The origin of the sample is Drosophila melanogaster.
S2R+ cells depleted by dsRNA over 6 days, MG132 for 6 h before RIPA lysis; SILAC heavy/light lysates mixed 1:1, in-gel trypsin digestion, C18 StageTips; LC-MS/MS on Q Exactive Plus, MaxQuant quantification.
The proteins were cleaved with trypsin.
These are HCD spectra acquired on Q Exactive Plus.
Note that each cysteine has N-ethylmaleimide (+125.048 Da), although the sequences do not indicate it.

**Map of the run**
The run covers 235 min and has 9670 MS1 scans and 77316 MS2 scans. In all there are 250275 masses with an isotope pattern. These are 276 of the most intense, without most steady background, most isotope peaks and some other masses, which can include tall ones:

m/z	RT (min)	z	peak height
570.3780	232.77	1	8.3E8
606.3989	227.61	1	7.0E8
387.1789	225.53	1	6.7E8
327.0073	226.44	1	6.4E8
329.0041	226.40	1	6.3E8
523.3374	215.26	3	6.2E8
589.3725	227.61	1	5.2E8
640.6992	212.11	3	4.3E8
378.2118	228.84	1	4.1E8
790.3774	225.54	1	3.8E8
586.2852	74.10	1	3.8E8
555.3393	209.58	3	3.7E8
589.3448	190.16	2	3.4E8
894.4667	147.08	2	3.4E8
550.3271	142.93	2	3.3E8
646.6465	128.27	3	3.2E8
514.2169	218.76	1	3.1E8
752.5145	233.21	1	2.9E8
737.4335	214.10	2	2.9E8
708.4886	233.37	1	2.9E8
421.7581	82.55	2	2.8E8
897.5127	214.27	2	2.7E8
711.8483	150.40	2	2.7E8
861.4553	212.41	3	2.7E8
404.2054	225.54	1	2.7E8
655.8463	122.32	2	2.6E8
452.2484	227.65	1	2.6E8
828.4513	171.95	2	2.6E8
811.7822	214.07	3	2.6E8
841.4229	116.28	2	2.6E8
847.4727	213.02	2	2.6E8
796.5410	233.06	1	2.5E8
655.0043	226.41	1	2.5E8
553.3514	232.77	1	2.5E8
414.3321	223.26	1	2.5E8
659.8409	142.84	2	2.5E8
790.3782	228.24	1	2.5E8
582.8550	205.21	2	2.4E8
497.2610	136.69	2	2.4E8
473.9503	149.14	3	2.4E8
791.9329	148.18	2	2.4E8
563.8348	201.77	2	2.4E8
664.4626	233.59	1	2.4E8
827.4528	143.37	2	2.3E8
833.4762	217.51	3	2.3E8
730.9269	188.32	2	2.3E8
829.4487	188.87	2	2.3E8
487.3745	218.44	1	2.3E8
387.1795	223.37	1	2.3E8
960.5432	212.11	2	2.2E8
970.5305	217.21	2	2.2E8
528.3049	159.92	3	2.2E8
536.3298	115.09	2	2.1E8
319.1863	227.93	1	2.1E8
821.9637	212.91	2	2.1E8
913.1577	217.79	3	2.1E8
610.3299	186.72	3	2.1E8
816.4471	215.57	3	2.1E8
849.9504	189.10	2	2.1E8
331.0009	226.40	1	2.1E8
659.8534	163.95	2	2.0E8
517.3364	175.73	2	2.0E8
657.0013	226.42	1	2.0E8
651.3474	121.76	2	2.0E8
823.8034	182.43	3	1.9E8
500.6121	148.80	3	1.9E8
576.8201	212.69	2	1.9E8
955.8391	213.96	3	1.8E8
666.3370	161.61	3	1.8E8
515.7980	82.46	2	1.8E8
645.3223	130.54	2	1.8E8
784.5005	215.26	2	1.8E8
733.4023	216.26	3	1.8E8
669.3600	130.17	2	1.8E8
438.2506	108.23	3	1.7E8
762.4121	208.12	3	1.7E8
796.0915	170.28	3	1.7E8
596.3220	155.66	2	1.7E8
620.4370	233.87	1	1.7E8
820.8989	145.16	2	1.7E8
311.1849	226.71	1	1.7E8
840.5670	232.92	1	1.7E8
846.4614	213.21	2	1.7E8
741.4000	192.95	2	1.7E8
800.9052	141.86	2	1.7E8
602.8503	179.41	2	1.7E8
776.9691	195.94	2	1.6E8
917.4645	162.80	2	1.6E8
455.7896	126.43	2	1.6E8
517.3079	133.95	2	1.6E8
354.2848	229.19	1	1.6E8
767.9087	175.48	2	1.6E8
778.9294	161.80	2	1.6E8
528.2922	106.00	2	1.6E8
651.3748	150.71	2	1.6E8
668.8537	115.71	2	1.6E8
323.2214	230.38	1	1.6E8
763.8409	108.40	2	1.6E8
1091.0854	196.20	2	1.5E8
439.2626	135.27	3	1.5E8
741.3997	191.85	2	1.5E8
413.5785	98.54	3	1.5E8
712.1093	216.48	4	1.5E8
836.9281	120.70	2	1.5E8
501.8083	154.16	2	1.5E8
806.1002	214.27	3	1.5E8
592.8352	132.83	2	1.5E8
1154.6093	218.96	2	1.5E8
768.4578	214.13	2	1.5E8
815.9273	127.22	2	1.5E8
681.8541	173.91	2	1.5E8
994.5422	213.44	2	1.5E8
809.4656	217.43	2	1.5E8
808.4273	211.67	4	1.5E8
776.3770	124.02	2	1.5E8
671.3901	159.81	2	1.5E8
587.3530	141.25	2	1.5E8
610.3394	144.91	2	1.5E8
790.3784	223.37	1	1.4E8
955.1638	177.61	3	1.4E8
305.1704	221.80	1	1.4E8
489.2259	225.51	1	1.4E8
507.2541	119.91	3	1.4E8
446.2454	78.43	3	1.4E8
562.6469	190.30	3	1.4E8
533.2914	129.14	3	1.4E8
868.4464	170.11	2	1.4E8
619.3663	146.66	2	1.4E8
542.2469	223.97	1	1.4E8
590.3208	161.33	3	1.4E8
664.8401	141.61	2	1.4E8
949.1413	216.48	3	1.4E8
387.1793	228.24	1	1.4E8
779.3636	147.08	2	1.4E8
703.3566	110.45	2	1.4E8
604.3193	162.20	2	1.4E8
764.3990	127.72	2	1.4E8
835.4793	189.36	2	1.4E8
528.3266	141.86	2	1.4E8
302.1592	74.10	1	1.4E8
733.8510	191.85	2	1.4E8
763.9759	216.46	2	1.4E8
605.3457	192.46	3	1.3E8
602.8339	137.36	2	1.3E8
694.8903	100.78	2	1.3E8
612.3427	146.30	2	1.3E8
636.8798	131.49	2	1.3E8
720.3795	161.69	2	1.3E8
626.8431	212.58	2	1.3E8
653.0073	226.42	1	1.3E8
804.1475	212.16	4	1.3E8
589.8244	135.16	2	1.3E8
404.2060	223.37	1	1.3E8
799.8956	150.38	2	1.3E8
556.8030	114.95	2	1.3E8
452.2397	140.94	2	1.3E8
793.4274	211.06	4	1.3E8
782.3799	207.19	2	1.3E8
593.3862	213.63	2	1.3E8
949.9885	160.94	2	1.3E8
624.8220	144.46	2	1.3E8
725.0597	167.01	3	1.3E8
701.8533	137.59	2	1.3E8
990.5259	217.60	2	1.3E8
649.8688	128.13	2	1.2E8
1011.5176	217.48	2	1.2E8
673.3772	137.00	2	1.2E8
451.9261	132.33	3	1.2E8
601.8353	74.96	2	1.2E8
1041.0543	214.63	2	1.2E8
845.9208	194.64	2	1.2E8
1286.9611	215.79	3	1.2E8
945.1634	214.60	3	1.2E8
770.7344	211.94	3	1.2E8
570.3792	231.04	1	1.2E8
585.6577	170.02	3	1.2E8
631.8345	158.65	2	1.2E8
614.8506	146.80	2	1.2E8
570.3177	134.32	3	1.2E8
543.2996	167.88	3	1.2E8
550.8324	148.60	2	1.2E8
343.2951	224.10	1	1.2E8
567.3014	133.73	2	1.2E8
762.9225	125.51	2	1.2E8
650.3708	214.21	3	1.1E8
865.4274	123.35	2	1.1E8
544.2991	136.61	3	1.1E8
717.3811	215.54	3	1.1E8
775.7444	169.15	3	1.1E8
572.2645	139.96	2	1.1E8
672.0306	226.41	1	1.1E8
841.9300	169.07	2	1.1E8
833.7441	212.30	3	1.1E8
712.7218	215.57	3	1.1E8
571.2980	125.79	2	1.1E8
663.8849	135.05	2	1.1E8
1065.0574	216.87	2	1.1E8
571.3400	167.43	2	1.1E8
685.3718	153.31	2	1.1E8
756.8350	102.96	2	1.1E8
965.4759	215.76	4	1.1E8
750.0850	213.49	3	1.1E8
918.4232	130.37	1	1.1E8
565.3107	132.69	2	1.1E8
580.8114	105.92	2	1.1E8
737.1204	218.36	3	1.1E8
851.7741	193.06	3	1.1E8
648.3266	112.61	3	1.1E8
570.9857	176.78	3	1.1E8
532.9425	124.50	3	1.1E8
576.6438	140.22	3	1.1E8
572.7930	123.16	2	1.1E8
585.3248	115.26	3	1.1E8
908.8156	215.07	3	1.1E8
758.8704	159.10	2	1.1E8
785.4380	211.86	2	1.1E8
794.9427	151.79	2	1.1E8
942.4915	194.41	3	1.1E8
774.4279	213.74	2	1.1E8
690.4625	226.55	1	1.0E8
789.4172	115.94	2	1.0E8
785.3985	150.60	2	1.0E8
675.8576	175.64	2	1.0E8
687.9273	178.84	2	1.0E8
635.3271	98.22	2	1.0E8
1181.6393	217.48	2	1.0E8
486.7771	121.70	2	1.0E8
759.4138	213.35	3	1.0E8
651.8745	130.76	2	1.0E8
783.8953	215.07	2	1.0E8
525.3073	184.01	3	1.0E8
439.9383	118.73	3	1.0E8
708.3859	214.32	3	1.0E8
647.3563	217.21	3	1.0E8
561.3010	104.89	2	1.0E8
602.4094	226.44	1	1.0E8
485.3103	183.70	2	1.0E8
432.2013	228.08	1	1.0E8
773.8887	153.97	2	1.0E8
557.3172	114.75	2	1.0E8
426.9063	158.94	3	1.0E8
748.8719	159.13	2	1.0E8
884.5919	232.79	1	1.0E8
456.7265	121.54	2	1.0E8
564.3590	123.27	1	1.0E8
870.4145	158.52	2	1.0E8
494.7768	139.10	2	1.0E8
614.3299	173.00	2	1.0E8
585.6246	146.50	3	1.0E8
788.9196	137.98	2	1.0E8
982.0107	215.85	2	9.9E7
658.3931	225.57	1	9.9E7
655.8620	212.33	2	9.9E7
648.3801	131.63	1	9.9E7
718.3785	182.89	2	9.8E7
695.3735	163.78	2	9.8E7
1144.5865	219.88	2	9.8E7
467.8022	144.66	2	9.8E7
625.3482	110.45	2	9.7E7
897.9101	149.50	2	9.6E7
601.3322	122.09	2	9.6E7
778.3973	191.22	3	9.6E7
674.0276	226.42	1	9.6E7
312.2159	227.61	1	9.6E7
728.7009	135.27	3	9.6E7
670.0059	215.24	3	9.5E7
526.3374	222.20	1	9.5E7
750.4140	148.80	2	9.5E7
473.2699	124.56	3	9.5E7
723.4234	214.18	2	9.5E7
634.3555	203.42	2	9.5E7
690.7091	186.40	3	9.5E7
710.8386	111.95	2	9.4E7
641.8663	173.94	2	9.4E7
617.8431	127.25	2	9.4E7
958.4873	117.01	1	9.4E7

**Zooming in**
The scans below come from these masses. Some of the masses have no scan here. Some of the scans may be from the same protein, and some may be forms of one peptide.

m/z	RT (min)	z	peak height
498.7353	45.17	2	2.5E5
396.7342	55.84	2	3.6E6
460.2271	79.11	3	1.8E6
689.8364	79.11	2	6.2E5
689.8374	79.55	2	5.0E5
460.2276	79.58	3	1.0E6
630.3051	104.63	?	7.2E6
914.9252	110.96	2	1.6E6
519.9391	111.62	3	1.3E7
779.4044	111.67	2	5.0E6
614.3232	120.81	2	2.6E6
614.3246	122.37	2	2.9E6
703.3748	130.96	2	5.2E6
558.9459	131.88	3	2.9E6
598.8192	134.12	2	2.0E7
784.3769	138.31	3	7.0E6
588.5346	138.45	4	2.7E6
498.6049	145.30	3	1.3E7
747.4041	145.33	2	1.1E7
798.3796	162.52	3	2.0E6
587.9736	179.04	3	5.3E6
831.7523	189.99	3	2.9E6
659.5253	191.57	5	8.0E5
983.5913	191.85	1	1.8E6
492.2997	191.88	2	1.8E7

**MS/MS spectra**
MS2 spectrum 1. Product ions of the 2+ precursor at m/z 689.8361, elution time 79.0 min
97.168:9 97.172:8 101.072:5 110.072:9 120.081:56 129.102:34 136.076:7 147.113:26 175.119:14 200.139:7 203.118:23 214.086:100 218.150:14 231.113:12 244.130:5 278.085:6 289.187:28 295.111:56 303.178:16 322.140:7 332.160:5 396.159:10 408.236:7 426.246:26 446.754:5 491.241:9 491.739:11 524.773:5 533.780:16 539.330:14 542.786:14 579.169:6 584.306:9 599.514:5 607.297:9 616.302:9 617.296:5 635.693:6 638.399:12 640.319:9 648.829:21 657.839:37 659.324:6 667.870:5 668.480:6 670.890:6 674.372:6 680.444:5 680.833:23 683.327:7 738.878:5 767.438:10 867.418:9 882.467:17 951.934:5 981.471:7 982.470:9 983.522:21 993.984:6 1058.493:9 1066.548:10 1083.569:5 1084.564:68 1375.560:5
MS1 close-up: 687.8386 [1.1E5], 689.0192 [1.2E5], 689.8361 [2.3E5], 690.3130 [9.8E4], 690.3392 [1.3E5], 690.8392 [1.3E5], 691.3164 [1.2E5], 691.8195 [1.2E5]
Interpretation: FM[+15.9949]TTDEVIHAAK
Certainty: 99%
Explained peaks: 147.113 y1; 218.150 y2; 289.187 y3; 426.246 y4; 539.330 y5; 638.399 y6; 767.438 y7; 882.467 y8; 983.522 y9; 1084.564 y10; 542.786 y10²⁺; 616.302 y11²⁺; 295.111 b2; 396.159 b3; 129.102 y1-H2O; 200.139 y2-H2O; 408.236 y4-H2O; 1066.548 y10-H2O; 533.780 y10-H2O²⁺; 584.306 y11-CH4SO²⁺; 607.297 y11-H2O²⁺; 231.113 b2-CH4SO; 332.160 b3-CH4SO; 657.839 p-CH4SO²⁺; 680.833 p-H2O²⁺; 110.072 immonium H; 120.081 immonium F

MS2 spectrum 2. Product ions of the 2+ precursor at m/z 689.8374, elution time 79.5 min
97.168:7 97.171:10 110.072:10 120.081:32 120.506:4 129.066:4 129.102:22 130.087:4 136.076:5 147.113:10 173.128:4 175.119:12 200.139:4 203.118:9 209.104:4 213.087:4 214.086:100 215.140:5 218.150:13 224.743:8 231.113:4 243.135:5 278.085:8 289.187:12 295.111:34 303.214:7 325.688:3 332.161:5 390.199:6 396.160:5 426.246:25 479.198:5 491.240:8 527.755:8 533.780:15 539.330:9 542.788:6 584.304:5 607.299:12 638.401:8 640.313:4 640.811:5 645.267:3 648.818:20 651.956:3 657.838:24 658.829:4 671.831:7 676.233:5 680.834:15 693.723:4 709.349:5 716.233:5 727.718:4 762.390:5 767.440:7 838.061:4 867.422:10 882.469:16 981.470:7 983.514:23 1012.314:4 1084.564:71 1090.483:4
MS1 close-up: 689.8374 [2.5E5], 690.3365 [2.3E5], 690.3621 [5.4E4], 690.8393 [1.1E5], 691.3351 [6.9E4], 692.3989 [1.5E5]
Same precursor as scan 1 and at about the same time. The peaks in common include that scan's y4, y5, y6, y7, y8, y9, y10 and y10²⁺.
Interpretation: FM[+15.9949]TTDEVIHAAK
Certainty: 99%
Explained peaks: 147.113 y1; 218.150 y2; 289.187 y3; 426.246 y4; 539.330 y5; 638.401 y6; 767.440 y7; 882.469 y8; 983.514 y9; 1084.564 y10; 542.788 y10²⁺; 295.111 b2; 396.160 b3; 1090.483 b9; 129.102 y1-H2O; 130.087 y1-NH3; 200.139 y2-H2O; 533.780 y10-H2O²⁺; 607.299 y11-H2O²⁺; 231.113 b2-CH4SO; 332.161 b3-CH4SO; 479.198 b4-H2O; 657.838 p-CH4SO²⁺; 680.834 p-H2O²⁺; 209.104 HA internal; 110.072 immonium H; 120.081 immonium F

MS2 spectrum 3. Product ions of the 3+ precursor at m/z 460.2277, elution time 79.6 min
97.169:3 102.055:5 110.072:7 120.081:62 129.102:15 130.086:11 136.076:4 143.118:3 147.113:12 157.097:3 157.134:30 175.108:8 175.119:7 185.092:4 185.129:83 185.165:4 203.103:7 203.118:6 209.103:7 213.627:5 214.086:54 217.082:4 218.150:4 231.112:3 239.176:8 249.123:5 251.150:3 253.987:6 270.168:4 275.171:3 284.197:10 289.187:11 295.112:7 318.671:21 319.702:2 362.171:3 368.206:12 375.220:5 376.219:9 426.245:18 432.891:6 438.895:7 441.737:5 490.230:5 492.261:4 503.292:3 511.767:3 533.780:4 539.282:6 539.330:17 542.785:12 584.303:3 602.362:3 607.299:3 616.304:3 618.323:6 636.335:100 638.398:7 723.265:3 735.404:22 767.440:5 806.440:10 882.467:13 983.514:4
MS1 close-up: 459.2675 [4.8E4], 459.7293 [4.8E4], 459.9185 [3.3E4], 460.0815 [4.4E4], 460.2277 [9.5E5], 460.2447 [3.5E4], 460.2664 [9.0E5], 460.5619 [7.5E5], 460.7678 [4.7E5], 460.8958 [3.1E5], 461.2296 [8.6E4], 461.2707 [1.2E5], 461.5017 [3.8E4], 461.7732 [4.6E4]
The same neutral mass as scan 2, in a different charge state and at about the same time. Recurring here: scan 2's y3, y4, y5, y6, y7, y8, y9 and y10²⁺.
Interpretation: FM[+15.9949]TTDEVIHAAK
Certainty: 99%
Explained peaks: 147.113 y1; 218.150 y2; 289.187 y3; 426.245 y4; 213.627 y4²⁺; 539.330 y5; 270.168 y5²⁺; 638.398 y6; 319.702 y6²⁺; 767.440 y7; 882.467 y8; 441.737 y8²⁺; 983.514 y9; 492.261 y9²⁺; 542.785 y10²⁺; 616.304 y11²⁺; 295.112 b2; 129.102 y1-H2O; 130.086 y1-NH3; 375.220 y7-H2O²⁺; 533.780 y10-H2O²⁺; 584.303 y11-CH4SO²⁺; 607.299 y11-H2O²⁺; 231.112 b2-CH4SO; 723.265 b6-H2O; 438.895 p-CH4SO³⁺; 102.055 immonium E; 110.072 immonium H; 120.081 immonium F
Probable second peptide in the scan: LAVPYTQK, charge 2, m/z 460.27; its peaks: 185.129 b2; 275.171 y2; 284.197 b3; 376.219 y3; 539.282 y4; 636.335 y5; 735.404 y6; 806.440 y7

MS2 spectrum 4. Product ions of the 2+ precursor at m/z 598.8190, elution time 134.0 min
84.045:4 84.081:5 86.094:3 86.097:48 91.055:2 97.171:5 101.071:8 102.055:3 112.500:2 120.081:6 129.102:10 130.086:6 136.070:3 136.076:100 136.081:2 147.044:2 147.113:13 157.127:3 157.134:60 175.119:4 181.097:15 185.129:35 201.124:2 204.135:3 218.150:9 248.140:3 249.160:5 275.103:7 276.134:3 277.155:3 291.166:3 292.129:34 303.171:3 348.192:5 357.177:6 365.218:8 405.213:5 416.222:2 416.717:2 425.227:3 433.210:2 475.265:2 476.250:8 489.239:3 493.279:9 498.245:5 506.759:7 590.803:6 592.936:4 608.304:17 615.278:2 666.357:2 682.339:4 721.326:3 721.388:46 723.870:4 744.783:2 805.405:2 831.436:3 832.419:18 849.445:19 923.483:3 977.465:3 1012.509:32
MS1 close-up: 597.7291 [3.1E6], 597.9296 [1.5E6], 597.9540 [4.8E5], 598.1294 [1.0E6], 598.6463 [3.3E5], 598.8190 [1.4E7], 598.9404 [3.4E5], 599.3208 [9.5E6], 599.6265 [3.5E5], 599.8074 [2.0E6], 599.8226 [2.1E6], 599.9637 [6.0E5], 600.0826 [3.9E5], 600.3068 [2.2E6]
Interpretation: ALYQLDQFAK
Certainty: 99%
Explained peaks: 147.113 y1; 218.150 y2; 365.218 y3; 493.279 y4; 608.304 y5; 721.388 y6; 849.445 y7; 425.227 y7²⁺; 1012.509 y8; 506.759 y8²⁺; 185.129 b2; 348.192 b3; 476.250 b4; 832.419 b7; 129.102 y1-H2O; 130.086 y1-NH3; 201.124 y2-NH3; 475.265 y4-H2O; 831.436 y7-H2O; 416.222 y7-H2O²⁺; 416.717 y7-NH3²⁺; 498.245 y8-NH3²⁺; 157.134 a2; 248.140 QF-CO internal; 249.160 LY-CO internal; 276.134 QF internal; 277.155 LY internal; 292.129 YQ internal; 357.177 QLD internal; 405.213 LYQ internal; 84.045 immonium Q-NH3; 84.081 immonium K-NH3; 86.097 immonium L/I; 101.071 immonium Q; 120.081 immonium F; 136.076 immonium Y

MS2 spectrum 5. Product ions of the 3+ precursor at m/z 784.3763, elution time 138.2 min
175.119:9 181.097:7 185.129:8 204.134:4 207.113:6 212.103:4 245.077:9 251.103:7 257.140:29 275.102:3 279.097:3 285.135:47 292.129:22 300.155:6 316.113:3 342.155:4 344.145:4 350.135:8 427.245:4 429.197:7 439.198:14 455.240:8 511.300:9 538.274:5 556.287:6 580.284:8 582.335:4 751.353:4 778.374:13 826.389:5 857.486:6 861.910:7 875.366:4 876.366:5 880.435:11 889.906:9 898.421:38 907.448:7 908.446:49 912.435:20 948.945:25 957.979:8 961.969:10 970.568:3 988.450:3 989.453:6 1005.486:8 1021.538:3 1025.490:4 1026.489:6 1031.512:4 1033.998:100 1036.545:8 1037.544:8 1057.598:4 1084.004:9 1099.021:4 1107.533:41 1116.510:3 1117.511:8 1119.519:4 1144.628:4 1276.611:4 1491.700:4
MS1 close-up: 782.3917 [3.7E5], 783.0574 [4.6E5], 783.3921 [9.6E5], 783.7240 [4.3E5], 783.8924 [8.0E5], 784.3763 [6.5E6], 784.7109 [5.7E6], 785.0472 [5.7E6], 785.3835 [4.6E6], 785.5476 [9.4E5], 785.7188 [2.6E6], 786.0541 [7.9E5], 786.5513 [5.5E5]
Interpretation: HFGLTPEQYAENLRDNYQR
Certainty: 90%
Explained peaks: 175.119 y1; 580.284 y4; 898.421 y14²⁺; 948.945 y15²⁺; 1005.486 y16²⁺; 1033.998 y17²⁺; 1107.533 y18²⁺; 285.135 b2; 342.155 b3; 455.240 b4; 556.287 b5; 889.906 y14-NH3²⁺; 1025.490 y17-NH3²⁺; 1099.021 y18-NH3²⁺; 538.274 b5-H2O; 257.140 a2; 427.245 a4; 778.374 p-H2O³⁺; 292.129 QY internal
Probable second peptide in the scan: SFDVQICNEAASR, charge 2, m/z 782.86; its peaks: 350.135 b3; 875.366 y7; 988.450 y8; 1116.510 y9

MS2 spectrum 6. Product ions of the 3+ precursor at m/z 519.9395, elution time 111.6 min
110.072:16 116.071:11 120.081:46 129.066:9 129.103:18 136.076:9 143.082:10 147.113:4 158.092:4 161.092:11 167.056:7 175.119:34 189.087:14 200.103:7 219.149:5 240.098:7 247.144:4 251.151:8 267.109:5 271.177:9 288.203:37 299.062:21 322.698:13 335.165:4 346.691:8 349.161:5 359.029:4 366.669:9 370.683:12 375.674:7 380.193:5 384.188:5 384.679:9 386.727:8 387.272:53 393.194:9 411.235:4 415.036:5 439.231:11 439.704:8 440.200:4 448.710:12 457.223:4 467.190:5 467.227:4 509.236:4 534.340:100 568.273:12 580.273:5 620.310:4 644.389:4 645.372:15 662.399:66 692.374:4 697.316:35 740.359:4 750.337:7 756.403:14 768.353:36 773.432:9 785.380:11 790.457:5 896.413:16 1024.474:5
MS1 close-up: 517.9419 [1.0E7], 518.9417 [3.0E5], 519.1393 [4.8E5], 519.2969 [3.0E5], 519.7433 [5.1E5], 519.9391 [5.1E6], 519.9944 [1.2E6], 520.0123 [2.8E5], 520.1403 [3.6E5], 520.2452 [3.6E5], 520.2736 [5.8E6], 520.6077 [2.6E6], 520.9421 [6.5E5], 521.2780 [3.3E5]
Interpretation: STLHEEAQQFVLR
Certainty: 99%
Explained peaks: 175.119 y1; 288.203 y2; 387.272 y3; 534.340 y4; 662.399 y5; 790.457 y6; 189.087 b2; 439.231 b4; 568.273 b5; 697.316 b6; 349.161 b6²⁺; 768.353 b7; 384.679 b7²⁺; 896.413 b8; 448.710 b8²⁺; 1024.474 b9; 158.092 y1-NH3; 271.177 y2-NH3; 645.372 y5-NH3; 773.432 y6-NH3; 620.310 y10-NH3²⁺; 750.337 b7-H2O; 375.674 b7-H2O²⁺; 439.704 b8-H2O²⁺; 440.200 b8-NH3²⁺; 161.092 a2; 411.235 a4; 740.359 a7; 200.103 AQ internal; 219.149 FV-CO internal; 247.144 FV internal; 251.151 LH internal; 267.109 HE internal; 380.193 LHE internal; 467.190 HEEA internal; 509.236 LHEE internal; 110.072 immonium H; 120.081 immonium F

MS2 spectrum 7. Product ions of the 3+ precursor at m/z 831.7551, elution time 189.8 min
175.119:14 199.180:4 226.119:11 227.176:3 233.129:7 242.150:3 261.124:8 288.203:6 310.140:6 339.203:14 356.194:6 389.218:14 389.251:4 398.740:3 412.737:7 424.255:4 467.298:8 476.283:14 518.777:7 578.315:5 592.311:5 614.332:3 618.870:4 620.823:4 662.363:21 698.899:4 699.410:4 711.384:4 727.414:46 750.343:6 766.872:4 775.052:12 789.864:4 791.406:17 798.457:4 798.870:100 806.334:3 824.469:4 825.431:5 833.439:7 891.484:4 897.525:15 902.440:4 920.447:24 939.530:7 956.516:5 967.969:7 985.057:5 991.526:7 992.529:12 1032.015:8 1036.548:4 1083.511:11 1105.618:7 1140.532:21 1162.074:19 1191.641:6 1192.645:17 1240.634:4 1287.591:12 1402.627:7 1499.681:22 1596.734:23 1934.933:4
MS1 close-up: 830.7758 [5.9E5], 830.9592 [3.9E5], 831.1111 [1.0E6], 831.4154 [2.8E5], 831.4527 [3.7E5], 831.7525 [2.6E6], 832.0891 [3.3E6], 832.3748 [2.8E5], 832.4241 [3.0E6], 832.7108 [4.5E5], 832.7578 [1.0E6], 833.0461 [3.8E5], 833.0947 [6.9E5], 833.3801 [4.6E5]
Interpretation: VAPYKPQLPPDFGYEEWSTLR
Certainty: 99%
Explained peaks: 175.119 y1; 288.203 y2; 389.251 y3; 476.283 y4; 662.363 y5; 791.406 y6; 920.447 y7; 1083.511 y8; 1140.532 y9; 1287.591 y10; 1402.627 y11; 1499.681 y12; 750.343 y12²⁺; 1596.734 y13; 798.870 y13²⁺; 1934.933 y16; 967.969 y16²⁺; 1032.015 y17²⁺; 1162.074 y19²⁺; 775.052 y19³⁺; 897.525 b8; 902.440 y7-H2O; 789.864 y13-H2O²⁺; 226.119 PQ internal; 233.129 PY-CO internal; 242.150 QL internal; 261.124 PY internal; 310.140 PPD internal; 339.203 PQL internal; 389.218 PYK internal; 467.298 KPQL internal; 614.332 PYKPQ internal; 727.414 PYKPQL internal

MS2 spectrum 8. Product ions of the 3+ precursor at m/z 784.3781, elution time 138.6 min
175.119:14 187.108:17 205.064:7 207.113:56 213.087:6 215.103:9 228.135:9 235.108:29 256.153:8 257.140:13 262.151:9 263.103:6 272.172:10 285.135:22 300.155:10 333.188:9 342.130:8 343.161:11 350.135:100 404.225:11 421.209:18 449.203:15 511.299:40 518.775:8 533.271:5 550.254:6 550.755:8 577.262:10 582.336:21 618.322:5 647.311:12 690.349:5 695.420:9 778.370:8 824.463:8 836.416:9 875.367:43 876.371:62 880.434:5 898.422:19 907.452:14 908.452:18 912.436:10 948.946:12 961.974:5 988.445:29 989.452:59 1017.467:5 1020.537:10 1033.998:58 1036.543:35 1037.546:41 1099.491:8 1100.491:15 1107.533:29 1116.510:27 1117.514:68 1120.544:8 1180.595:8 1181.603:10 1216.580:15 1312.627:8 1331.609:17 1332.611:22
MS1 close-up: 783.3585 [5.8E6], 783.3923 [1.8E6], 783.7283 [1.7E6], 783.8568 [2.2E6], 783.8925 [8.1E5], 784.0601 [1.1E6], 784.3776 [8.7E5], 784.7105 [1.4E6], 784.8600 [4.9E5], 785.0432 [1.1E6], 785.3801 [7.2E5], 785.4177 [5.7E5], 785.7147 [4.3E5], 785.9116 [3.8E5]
Same precursor as scan 5 and at about the same time. The peaks in common include that scan's b2, y1, y14²⁺, y15²⁺, y17²⁺ and y18²⁺.
Interpretation: HFGLTPEQYAENLRDNYQR
Certainty: 90%
Explained peaks: 175.119 y1; 898.422 y14²⁺; 948.946 y15²⁺; 1033.998 y17²⁺; 1107.533 y18²⁺; 285.135 b2; 257.140 a2; 778.370 p-H2O³⁺
Probable second peptide in the scan: SFDVQICNEAASR, charge 2, m/z 782.86; its peaks: 235.108 b2; 262.151 y2; 333.188 y3; 350.135 b3; 404.225 y4; 449.203 b4; 533.271 y5; 577.262 b5; 647.311 y6; 690.349 b6; 875.367 y7; 1116.510 y9

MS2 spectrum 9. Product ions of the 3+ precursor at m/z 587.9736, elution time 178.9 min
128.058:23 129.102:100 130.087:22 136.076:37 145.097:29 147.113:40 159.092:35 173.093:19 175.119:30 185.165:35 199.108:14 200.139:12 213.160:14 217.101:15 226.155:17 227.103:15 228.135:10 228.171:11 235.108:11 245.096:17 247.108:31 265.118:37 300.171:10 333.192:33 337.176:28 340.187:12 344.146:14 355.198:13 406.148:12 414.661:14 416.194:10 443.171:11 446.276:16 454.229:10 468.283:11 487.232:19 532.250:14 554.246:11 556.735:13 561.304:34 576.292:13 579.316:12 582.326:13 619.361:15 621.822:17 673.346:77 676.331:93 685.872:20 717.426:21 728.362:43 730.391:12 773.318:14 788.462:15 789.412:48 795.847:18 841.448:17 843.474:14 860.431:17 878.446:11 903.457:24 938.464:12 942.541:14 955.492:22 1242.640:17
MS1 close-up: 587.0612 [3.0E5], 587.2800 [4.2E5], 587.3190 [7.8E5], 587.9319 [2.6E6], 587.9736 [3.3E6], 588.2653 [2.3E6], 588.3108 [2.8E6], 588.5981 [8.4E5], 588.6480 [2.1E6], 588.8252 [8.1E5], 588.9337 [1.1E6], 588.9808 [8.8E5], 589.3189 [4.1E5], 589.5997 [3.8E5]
Interpretation: EYVKPELNIDDLWK
Certainty: 99%
Explained peaks: 147.113 y1; 333.192 y2; 446.276 y3; 561.304 y4; 676.331 y5; 789.412 y6; 903.457 y7; 1242.640 y10; 621.822 y10²⁺; 685.872 y11²⁺; 129.102 y1-H2O; 130.087 y1-NH3; 728.362 b6-H2O; 841.448 b7-H2O; 955.492 b8-H2O; 265.118 a2; 340.187 PEL internal; 344.146 IDD internal; 355.198 KPE internal; 454.229 PELN internal; 468.283 KPEL internal; 136.076 immonium Y; 159.092 immonium W

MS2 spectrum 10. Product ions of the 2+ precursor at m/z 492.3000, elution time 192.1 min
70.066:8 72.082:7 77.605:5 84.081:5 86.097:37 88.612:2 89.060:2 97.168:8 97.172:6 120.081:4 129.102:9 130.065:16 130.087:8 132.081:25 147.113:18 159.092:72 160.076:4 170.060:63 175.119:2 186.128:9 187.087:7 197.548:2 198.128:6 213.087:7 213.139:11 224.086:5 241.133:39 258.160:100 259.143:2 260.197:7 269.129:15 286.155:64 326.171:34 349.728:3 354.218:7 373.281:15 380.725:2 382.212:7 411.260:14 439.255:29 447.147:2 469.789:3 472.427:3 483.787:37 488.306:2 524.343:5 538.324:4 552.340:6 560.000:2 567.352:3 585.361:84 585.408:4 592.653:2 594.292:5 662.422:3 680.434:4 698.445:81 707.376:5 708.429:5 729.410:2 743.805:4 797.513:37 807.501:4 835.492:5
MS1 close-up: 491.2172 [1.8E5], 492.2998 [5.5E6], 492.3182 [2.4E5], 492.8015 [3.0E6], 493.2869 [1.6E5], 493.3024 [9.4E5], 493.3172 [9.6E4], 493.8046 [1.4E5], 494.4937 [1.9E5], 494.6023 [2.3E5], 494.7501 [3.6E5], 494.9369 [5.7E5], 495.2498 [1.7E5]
Interpretation: WVIPDLIK
Certainty: 99%
Explained peaks: 147.113 y1; 260.197 y2; 373.281 y3; 488.306 y4; 585.361 y5; 698.445 y6; 349.728 y6²⁺; 797.513 y7; 286.155 b2; 129.102 y1-H2O; 130.087 y1-NH3; 567.352 y5-H2O; 680.434 y6-H2O; 258.160 a2; 483.787 p-NH3²⁺; 213.087 PD internal; 326.171 IPD internal; 439.255 IPDL internal; 70.066 immonium P; 72.082 immonium V; 84.081 immonium K-NH3; 86.097 immonium L/I; 159.092 immonium W

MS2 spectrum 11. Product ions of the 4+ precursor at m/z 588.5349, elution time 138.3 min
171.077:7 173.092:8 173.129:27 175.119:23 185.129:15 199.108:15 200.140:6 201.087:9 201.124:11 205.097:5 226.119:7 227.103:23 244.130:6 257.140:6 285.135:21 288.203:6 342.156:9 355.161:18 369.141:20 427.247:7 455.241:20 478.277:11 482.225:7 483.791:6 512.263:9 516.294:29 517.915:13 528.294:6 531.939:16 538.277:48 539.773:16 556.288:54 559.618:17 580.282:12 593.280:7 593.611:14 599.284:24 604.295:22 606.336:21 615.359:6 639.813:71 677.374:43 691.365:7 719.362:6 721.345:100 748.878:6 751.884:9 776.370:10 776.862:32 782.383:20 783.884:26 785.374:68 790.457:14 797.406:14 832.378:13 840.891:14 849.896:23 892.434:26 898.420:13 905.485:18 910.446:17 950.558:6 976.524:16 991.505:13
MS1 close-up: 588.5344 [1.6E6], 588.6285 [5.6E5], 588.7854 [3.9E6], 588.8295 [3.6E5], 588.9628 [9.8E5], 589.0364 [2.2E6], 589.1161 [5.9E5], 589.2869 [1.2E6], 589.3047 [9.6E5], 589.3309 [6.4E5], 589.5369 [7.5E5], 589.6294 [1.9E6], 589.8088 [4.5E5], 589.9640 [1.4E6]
The same neutral mass as scan 8, at another charge and at about the same time. Recurring here: scan 8's b2, y1 and y14²⁺.
Interpretation: HFGLTPEQYAENLRDNYQR
Certainty: 99%
Explained peaks: 175.119 y1; 580.282 y4; 539.773 y8²⁺; 604.295 y9²⁺; 639.813 y10²⁺; 721.345 y11²⁺; 785.374 y12²⁺; 849.896 y13²⁺; 898.420 y14²⁺; 599.284 y14³⁺; 285.135 b2; 342.156 b3; 455.241 b4; 556.288 b5; 782.383 b7; 910.446 b8; 776.370 y12-H2O²⁺; 776.862 y12-NH3²⁺; 840.891 y13-H2O²⁺; 538.277 b5-H2O; 892.434 b8-H2O; 257.140 a2; 427.247 a4; 528.294 a5; 173.092 AE-CO internal; 199.108 TP internal; 201.087 AE internal; 205.097 FG internal; 227.103 PE internal; 355.161 PEQ internal

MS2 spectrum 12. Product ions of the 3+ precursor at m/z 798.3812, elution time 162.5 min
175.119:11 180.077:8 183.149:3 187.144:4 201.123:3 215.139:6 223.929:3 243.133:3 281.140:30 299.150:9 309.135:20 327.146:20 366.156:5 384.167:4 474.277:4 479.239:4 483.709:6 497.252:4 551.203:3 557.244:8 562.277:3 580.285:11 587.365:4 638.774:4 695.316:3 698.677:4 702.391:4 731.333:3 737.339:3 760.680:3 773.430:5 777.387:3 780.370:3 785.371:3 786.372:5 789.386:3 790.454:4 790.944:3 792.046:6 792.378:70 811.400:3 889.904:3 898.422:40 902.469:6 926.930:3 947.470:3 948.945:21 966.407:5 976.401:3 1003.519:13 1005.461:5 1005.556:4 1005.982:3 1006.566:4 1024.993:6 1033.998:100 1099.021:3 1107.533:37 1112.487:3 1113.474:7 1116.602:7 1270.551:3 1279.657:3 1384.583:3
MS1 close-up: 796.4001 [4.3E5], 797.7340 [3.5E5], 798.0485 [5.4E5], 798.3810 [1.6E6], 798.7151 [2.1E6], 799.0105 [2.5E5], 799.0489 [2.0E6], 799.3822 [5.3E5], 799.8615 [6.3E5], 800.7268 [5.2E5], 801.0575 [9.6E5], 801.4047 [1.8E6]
Compared with scan 8, this peptide measures about 42.01 Da heavier. Recurring here: scan 8's y1, y14²⁺, y15²⁺, y17²⁺ and y18²⁺. Shifted by that mass: scan 8's b2 to 327.146.
Interpretation: [+42.0106]-HFGLTPEQYAENLRDNYQR
Certainty: 85%
Explained peaks: 175.119 y1; 580.285 y4; 695.316 y5; 785.371 y12²⁺; 898.422 y14²⁺; 948.945 y15²⁺; 1033.998 y17²⁺; 1107.533 y18²⁺; 180.077 b1; 327.146 b2; 384.167 b3; 497.252 b4; 562.277 y4-H2O; 947.470 y7-NH3; 889.904 y14-NH3²⁺; 1024.993 y17-H2O²⁺; 1099.021 y18-NH3²⁺; 309.135 b2-H2O; 366.156 b3-H2O; 479.239 b4-H2O; 299.150 a2; 792.378 p-H2O³⁺; 187.144 LT-CO internal; 215.139 LT internal

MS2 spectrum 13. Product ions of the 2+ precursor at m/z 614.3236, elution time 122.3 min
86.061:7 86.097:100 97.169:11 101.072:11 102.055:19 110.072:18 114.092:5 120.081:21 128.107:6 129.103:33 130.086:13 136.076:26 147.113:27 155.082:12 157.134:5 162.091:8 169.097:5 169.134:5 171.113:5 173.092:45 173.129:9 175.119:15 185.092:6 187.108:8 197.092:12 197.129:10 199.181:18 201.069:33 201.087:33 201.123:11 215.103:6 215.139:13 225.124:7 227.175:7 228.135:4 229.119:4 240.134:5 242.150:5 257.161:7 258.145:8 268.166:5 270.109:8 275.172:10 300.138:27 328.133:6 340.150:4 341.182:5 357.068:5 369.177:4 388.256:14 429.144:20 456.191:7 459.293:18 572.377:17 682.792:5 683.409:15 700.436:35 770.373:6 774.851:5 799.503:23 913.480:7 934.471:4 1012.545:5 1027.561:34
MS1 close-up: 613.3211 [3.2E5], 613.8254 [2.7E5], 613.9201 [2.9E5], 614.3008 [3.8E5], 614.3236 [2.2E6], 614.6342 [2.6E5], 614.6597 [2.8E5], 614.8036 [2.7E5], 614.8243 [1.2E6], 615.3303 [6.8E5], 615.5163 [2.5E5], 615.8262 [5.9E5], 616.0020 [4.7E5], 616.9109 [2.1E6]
Interpretation: AECVQLALQK
Certainty: 99%
Explained peaks: 147.113 y1; 275.172 y2; 388.256 y3; 459.293 y4; 572.377 y5; 700.436 y6; 799.503 y7; 1027.561 y8; 201.087 b2; 429.144 b3; 129.103 y1-H2O; 130.086 y1-NH3; 257.161 y2-H2O; 258.145 y2-NH3; 683.409 y6-NH3; 173.092 a2; 228.135 VQ internal; 242.150 QL internal; 300.138 CV-CO internal; 328.133 CV internal; 456.191 CVQ internal; 86.097 immonium L/I; 101.072 immonium Q; 102.055 immonium E

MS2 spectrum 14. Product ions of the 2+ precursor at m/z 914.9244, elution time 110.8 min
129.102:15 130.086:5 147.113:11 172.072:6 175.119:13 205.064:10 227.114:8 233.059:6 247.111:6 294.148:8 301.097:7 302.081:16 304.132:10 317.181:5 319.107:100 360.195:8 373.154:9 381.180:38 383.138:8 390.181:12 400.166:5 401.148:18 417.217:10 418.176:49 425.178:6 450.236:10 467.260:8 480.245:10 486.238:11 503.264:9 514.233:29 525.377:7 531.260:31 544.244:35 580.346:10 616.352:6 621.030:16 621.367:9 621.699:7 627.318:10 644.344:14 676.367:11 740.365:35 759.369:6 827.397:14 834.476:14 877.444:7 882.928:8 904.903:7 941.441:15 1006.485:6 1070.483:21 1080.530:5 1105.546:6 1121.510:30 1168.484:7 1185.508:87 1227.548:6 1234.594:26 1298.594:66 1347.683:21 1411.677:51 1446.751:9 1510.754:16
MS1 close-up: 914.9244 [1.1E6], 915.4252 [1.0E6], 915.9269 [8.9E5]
Interpretation: NGM[+15.9949]VLIDENSPVYSM[+15.9949]K
Certainty: 99%
Explained peaks: 147.113 y1; 294.148 y2; 381.180 y3; 544.244 y4; 740.365 y6; 827.397 y7; 941.441 y8; 1070.483 y9; 1185.508 y10; 1298.594 y11; 1411.677 y12; 1510.754 y13; 172.072 b2; 319.107 b3; 418.176 b4; 531.260 b5; 644.344 b6; 759.369 b7; 129.102 y1-H2O; 130.086 y1-NH3; 317.181 y3-CH4SO; 480.245 y4-CH4SO; 676.367 y6-CH4SO; 877.444 y8-CH4SO; 1006.485 y9-CH4SO; 1121.510 y10-CH4SO; 1168.484 y10-NH3; 1234.594 y11-CH4SO; 1347.683 y12-CH4SO; 1446.751 y13-CH4SO; 301.097 b3-H2O; 302.081 b3-NH3; 400.166 b4-H2O; 401.148 b4-NH3; 467.260 b5-CH4SO; 514.233 b5-NH3; 580.346 b6-CH4SO; 627.318 b6-NH3; 390.181 a4; 503.264 a5; 616.352 a6; 882.928 p-CH4SO²⁺; 205.064 GM[+15.9949] internal; 247.111 M[+15.9949]V internal; 304.132 GM[+15.9949]V internal; 360.195 M[+15.9949]VL internal; 417.217 GM[+15.9949]VL internal

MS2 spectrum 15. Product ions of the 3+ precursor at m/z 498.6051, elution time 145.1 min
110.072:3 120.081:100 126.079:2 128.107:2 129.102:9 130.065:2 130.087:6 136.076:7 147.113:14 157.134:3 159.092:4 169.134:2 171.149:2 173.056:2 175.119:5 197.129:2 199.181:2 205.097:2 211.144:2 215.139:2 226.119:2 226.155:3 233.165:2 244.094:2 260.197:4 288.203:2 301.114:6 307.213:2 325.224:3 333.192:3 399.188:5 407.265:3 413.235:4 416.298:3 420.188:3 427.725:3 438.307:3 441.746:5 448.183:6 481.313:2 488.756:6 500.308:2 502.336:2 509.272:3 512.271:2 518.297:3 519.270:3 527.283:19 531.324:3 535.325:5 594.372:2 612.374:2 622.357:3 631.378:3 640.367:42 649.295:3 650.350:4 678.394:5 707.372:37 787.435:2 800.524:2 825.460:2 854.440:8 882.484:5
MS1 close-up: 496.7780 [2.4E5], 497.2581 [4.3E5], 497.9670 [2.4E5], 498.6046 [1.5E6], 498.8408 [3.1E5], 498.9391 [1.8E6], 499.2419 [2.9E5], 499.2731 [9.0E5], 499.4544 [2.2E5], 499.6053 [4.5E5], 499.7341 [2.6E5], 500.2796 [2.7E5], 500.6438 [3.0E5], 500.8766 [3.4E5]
Interpretation: KPVSDLFGDQFIK
Certainty: 99%
Explained peaks: 147.113 y1; 260.197 y2; 407.265 y3; 535.325 y4; 650.350 y5; 707.372 y6; 854.440 y7; 427.725 y7²⁺; 226.155 b2; 325.224 b3; 527.283 b5; 640.367 b6; 787.435 b7; 129.102 y1-H2O; 130.087 y1-NH3; 518.297 y4-NH3; 307.213 b3-H2O; 509.272 b5-H2O; 622.357 b6-H2O; 612.374 a6; 169.134 PV-CO internal; 173.056 GD internal; 197.129 PV internal; 205.097 FG internal; 244.094 DQ internal; 301.114 GDQ internal; 399.188 PVSD internal; 448.183 FGDQ internal; 512.271 PVSDL internal; 120.081 immonium F

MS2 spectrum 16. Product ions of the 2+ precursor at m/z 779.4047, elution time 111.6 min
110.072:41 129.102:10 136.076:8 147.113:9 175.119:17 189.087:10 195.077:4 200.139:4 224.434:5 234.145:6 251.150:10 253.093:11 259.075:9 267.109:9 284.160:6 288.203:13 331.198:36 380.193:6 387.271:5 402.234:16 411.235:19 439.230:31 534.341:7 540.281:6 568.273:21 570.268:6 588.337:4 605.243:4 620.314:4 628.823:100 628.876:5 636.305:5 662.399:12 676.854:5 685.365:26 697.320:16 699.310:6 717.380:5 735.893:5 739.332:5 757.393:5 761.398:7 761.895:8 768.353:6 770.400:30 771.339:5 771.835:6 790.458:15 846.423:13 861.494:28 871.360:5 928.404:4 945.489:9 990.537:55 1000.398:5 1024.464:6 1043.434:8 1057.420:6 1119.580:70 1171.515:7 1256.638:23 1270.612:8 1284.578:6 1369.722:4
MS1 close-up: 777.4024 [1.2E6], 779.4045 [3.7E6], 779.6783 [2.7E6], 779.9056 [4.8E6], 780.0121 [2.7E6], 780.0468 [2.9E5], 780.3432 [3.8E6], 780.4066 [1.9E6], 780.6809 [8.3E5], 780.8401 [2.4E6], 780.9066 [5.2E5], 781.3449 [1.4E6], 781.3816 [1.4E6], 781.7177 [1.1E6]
Same neutral mass as scan 6, in a different charge state and at about the same time. Shared peaks include that scan's b7, b9, y1, y2, y3, y4, y5 and y6.
Interpretation: STLHEEAQQFVLR
Certainty: 99%
Explained peaks: 175.119 y1; 288.203 y2; 387.271 y3; 534.341 y4; 662.399 y5; 790.458 y6; 861.494 y7; 990.537 y8; 1119.580 y9; 1256.638 y10; 628.823 y10²⁺; 1369.722 y11; 685.365 y11²⁺; 735.893 y12²⁺; 189.087 b2; 439.230 b4; 568.273 b5; 697.320 b6; 768.353 b7; 1024.464 b9; 1270.612 b11; 620.314 y10-NH3²⁺; 676.854 y11-NH3²⁺; 284.160 b3-H2O; 411.235 a4; 540.281 a5; 770.400 p-H2O²⁺; 251.150 LH internal; 267.109 HE internal; 380.193 LHE internal; 110.072 immonium H
Probable second peptide in the scan: DHFGIEGDEGSTM[+15.9949]VEESVAPSK, charge 3, m/z 779.68; its peaks: 147.113 y1; 234.145 y2; 253.093 b2; 331.198 y3; 402.234 y4; 570.268 b5; 588.337 y6; 699.310 b6; 717.380 y7; 846.423 y8; 871.360 b8; 945.489 y9; 1000.398 b9; 1057.420 b10

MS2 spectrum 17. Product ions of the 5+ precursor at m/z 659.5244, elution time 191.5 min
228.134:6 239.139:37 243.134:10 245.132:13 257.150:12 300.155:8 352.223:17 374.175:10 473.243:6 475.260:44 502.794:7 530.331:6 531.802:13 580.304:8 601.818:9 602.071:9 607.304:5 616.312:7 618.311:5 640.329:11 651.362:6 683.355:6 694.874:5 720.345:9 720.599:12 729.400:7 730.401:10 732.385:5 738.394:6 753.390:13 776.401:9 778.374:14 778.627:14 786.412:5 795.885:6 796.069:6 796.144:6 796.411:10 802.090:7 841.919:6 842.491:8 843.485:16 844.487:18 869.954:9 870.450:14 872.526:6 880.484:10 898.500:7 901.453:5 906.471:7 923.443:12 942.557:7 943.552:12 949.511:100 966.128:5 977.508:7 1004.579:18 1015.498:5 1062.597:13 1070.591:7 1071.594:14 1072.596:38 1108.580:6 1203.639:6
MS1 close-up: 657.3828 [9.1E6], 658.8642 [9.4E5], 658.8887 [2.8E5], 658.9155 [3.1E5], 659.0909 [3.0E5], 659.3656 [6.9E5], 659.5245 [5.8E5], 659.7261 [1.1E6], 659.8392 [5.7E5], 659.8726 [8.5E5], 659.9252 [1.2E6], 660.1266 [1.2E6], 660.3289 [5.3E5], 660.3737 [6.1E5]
Interpretation: LADVQSM[+15.9949]EELKDVHMYFLLNYSHELPR
Certainty: 75%
Other possibilities: LADVQSMEELKDVHM[+15.9949]YFLLNYSHELPR (15%)
Explained peaks, taking the likeliest candidate: 651.362 y5; 738.394 y6; 901.453 y7; 1015.498 y8; 694.874 y11²⁺; 776.401 y12²⁺; 841.919 y13²⁺; 607.304 y14³⁺; 640.329 y15³⁺; 802.090 y19³⁺; 300.155 b3

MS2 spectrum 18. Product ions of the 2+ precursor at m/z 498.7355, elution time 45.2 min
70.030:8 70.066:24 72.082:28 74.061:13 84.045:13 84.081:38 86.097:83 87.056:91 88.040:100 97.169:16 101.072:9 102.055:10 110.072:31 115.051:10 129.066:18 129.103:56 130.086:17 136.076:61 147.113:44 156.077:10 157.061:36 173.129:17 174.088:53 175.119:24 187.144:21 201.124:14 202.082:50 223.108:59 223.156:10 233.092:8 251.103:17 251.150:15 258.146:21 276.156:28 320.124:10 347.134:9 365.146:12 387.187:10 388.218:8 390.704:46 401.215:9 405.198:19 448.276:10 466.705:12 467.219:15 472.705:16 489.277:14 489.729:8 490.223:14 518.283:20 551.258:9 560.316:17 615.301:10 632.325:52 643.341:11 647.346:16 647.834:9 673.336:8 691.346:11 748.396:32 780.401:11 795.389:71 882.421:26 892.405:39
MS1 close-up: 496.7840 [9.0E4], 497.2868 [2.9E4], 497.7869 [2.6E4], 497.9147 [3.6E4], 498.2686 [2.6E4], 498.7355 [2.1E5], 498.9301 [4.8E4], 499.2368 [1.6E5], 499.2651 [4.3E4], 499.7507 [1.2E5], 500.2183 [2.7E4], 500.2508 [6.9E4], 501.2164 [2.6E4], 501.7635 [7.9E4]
Interpretation: NSYNLEEK
Certainty: 99%
Explained peaks: 147.113 y1; 276.156 y2; 405.198 y3; 518.283 y4; 632.325 y5; 795.389 y6; 882.421 y7; 202.082 b2; 365.146 b3; 129.103 y1-H2O; 130.086 y1-NH3; 258.146 y2-H2O; 387.187 y3-H2O; 615.301 y5-NH3; 347.134 b3-H2O; 87.056 a1; 174.088 a2; 489.729 p-H2O²⁺; 490.223 p-NH3²⁺; 223.108 SY-CO internal; 233.092 SY-H2O internal; 251.103 SY internal; 84.045 immonium E-H2O; 84.081 immonium K-NH3; 86.097 immonium L/I; 102.055 immonium E; 136.076 immonium Y

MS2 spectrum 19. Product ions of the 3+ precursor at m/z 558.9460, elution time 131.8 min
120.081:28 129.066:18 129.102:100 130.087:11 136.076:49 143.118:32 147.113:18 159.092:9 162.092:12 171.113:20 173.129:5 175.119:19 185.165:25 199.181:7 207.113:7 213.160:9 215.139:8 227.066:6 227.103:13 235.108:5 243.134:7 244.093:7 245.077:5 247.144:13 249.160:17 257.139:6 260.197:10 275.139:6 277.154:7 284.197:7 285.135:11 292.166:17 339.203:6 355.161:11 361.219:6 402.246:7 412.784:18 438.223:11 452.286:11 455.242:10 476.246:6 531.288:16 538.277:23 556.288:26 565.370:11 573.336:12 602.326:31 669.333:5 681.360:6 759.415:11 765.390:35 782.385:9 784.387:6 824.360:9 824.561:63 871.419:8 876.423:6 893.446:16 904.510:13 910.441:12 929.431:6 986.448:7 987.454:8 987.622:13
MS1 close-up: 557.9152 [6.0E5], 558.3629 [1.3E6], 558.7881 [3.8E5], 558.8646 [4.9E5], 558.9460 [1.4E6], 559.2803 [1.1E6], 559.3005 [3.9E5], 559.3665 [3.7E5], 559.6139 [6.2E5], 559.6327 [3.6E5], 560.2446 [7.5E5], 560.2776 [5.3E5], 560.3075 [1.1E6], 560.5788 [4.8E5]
Against scan 5, this peptide measures about 676.29 Da lighter. The peaks in common include scan 5's b2, b4, b5 and y1.
Interpretation: HFGLTPEQYAENLR
Certainty: 99%
Explained peaks: 175.119 y1; 402.246 y3; 531.288 y4; 602.326 y5; 765.390 y6; 893.446 y7; 285.135 b2; 455.242 b4; 556.288 b5; 782.385 b7; 910.441 b8; 876.423 y7-NH3; 438.223 y7-H2O²⁺; 538.277 b5-H2O; 257.139 a2; 355.161 PEQ internal; 120.081 immonium F; 136.076 immonium Y

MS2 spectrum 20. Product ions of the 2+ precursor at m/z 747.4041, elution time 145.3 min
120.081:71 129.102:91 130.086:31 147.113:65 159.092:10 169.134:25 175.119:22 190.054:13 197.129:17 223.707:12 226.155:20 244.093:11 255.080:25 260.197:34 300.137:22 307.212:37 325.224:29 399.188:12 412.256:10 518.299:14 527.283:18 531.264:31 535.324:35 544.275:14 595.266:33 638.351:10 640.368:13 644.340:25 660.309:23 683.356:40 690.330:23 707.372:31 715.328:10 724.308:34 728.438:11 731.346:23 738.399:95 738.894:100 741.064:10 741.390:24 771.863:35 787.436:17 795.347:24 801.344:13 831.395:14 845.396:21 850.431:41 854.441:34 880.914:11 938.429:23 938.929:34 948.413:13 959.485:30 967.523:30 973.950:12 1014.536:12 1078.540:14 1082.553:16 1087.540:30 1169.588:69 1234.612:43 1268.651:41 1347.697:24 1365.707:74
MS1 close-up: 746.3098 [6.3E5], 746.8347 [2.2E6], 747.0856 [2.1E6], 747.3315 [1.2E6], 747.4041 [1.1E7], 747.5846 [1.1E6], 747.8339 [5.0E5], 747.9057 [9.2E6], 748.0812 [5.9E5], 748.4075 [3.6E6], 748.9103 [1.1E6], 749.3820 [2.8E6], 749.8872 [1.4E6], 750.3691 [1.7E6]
The same neutral mass as scan 15, at another charge and at about the same time. The peaks in common include that scan's b5, b6, b7, y1, y2, y4, y6 and y7.
Interpretation: KPVSDLFGDQFIK
Certainty: 99%
Explained peaks: 147.113 y1; 260.197 y2; 535.324 y4; 707.372 y6; 854.441 y7; 967.523 y8; 1082.553 y9; 1169.588 y10; 1268.651 y11; 1365.707 y12; 683.356 y12²⁺; 226.155 b2; 325.224 b3; 412.256 b4; 527.283 b5; 640.368 b6; 787.436 b7; 959.485 b9; 1087.540 b10; 544.275 b10²⁺; 1234.612 b11; 1347.697 b12; 129.102 y1-H2O; 130.086 y1-NH3; 518.299 y4-NH3; 307.212 b3-H2O; 738.399 p-H2O²⁺; 738.894 p-NH3²⁺; 169.134 PV-CO internal; 197.129 PV internal; 244.093 DQ internal; 399.188 PVSD internal; 120.081 immonium F

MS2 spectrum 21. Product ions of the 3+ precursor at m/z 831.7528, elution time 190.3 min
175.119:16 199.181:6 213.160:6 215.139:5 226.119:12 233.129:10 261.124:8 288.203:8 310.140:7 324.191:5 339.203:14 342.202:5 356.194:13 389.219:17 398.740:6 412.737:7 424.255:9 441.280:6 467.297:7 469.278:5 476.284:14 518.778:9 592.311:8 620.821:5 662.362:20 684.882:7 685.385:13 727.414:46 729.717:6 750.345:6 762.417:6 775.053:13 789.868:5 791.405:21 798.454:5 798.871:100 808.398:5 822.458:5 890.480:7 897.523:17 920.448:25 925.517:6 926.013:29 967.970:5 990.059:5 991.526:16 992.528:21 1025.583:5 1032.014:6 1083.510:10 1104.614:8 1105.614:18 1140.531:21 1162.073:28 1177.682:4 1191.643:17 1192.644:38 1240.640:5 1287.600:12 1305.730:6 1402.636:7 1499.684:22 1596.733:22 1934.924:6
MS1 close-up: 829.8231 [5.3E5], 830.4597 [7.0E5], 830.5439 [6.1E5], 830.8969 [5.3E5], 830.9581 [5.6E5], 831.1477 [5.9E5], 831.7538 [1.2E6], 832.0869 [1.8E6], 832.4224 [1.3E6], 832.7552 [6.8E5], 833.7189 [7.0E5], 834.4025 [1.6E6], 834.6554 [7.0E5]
The same precursor as scan 7 and at about the same time. Shared peaks include that scan's y12²⁺, y13, y13²⁺, y16, y16²⁺, y17²⁺, y19²⁺ and y19³⁺.
Interpretation: VAPYKPQLPPDFGYEEWSTLR
Certainty: 99%
Explained peaks: 175.119 y1; 288.203 y2; 476.284 y4; 662.362 y5; 791.405 y6; 920.448 y7; 1083.510 y8; 1140.531 y9; 1287.600 y10; 1402.636 y11; 1499.684 y12; 750.345 y12²⁺; 1596.733 y13; 798.871 y13²⁺; 1934.924 y16; 967.970 y16²⁺; 1032.014 y17²⁺; 1162.073 y19²⁺; 775.053 y19³⁺; 897.523 b8; 789.868 y13-H2O²⁺; 215.139 TL internal; 226.119 PQ internal; 233.129 PY-CO internal; 261.124 PY internal; 310.140 PPD internal; 339.203 PQL internal; 389.219 PYK internal; 467.297 KPQL internal; 727.414 PYKPQL internal

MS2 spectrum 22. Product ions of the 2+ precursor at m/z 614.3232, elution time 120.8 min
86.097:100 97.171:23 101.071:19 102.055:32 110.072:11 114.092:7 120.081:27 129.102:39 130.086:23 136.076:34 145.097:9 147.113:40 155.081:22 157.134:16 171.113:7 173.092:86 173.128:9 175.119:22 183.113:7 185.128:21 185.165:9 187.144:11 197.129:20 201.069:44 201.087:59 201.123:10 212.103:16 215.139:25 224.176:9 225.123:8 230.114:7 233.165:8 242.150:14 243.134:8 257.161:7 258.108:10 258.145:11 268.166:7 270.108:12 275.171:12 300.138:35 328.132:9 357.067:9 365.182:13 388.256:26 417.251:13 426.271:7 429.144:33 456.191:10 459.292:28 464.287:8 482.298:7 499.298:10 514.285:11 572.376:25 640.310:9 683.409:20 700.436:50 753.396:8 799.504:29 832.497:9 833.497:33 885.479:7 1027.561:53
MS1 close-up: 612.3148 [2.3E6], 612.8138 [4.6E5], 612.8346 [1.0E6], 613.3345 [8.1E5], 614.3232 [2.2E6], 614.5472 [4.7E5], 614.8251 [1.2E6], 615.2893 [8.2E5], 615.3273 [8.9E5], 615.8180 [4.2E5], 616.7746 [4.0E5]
Same precursor as scan 13. Shared peaks include scan 13's y1, y2, y3, y4, y5, y6, y7 and y8.
Interpretation: AECVQLALQK
Certainty: 99%
Explained peaks: 147.113 y1; 275.171 y2; 388.256 y3; 459.292 y4; 572.376 y5; 700.436 y6; 799.504 y7; 1027.561 y8; 514.285 y8²⁺; 201.087 b2; 429.144 b3; 129.102 y1-H2O; 130.086 y1-NH3; 257.161 y2-H2O; 258.145 y2-NH3; 683.409 y6-NH3; 173.092 a2; 157.134 LA-CO internal; 185.128 LA internal; 242.150 QL internal; 300.138 CV-CO internal; 328.132 CV internal; 426.271 QLAL internal; 456.191 CVQ internal; 86.097 immonium L/I; 101.071 immonium Q; 102.055 immonium E

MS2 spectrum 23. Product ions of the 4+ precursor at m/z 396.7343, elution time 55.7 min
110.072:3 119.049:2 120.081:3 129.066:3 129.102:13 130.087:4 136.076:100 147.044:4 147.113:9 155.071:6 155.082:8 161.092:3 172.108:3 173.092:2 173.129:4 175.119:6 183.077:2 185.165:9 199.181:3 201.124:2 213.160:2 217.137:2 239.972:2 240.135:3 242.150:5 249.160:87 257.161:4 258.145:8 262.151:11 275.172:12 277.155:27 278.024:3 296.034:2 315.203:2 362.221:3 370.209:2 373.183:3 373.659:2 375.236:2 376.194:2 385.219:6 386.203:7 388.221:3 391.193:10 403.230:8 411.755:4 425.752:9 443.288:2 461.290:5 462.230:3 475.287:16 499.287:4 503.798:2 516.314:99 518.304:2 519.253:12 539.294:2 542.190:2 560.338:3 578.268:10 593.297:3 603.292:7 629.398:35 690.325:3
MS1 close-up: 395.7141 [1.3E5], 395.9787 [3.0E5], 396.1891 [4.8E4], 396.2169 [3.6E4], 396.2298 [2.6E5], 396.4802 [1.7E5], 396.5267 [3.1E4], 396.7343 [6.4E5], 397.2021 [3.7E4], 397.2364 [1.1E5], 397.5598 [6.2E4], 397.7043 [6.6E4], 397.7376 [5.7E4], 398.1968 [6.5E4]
Interpretation: M[+15.9949]KKPHIVVIGAESR at M+3
Certainty: 80%
Explained peaks: 175.119 y1; 262.151 y2; 391.193 y3; 462.230 y4; 519.253 y5; 425.752 b7²⁺; 475.287 b8²⁺; 560.338 b10²⁺; 373.183 y3-H2O; 110.072 immonium H

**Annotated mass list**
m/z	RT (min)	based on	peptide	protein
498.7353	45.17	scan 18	NSYNLEEK	Spt6
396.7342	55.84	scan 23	M[+15.9949]KKPHIVVIGAESR at M+3 (uncertain)	Spt6, if the peptide is right
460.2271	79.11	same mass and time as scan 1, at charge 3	FM[+15.9949]TTDEVIHAAK	Spt6
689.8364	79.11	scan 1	FM[+15.9949]TTDEVIHAAK	Spt6
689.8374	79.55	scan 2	FM[+15.9949]TTDEVIHAAK	Spt6
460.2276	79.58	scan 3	FM[+15.9949]TTDEVIHAAK	Spt6
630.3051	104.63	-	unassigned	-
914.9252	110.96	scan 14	NGM[+15.9949]VLIDENSPVYSM[+15.9949]K	Spt6
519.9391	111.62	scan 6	STLHEEAQQFVLR	Spt6
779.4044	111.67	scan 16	STLHEEAQQFVLR	Spt6
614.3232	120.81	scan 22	AECVQLALQK	Spt6
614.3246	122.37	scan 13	AECVQLALQK	Spt6
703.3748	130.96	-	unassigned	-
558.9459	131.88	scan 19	HFGLTPEQYAENLR	Spt6
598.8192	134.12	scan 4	ALYQLDQFAK	Spt6
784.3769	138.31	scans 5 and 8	HFGLTPEQYAENLRDNYQR	Spt6
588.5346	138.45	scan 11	HFGLTPEQYAENLRDNYQR	Spt6
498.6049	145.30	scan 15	KPVSDLFGDQFIK	Spt6
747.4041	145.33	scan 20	KPVSDLFGDQFIK	Spt6
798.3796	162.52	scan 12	[+42.0106]-HFGLTPEQYAENLRDNYQR	Spt6
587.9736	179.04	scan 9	EYVKPELNIDDLWK	Spt6
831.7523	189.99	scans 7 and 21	VAPYKPQLPPDFGYEEWSTLR	Spt6
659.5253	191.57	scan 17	LADVQSM[+15.9949]EELKDVHMYFLLNYSHELPR (site uncertain)	Spt6
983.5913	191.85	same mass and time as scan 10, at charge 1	WVIPDLIK	Spt6
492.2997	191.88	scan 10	WVIPDLIK	Spt6

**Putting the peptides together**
- Scans 1, 2, 3, 4, 5, 6, 7, 8, 9, 10, 11, 12, 13, 14, 15, 16, 17, 18, 19, 20, 21 and 22: 13 peptides of Transcription elongation factor SPT6 (Spt6, Q9W420). These scans cover residues 372-385, 441-467, 543-561, 583-594, 628-643, 648-660, 697-706, 716-733, 737-749, 761-781 and 823-830 of its 1831 residues. Scan 23 may belong here too.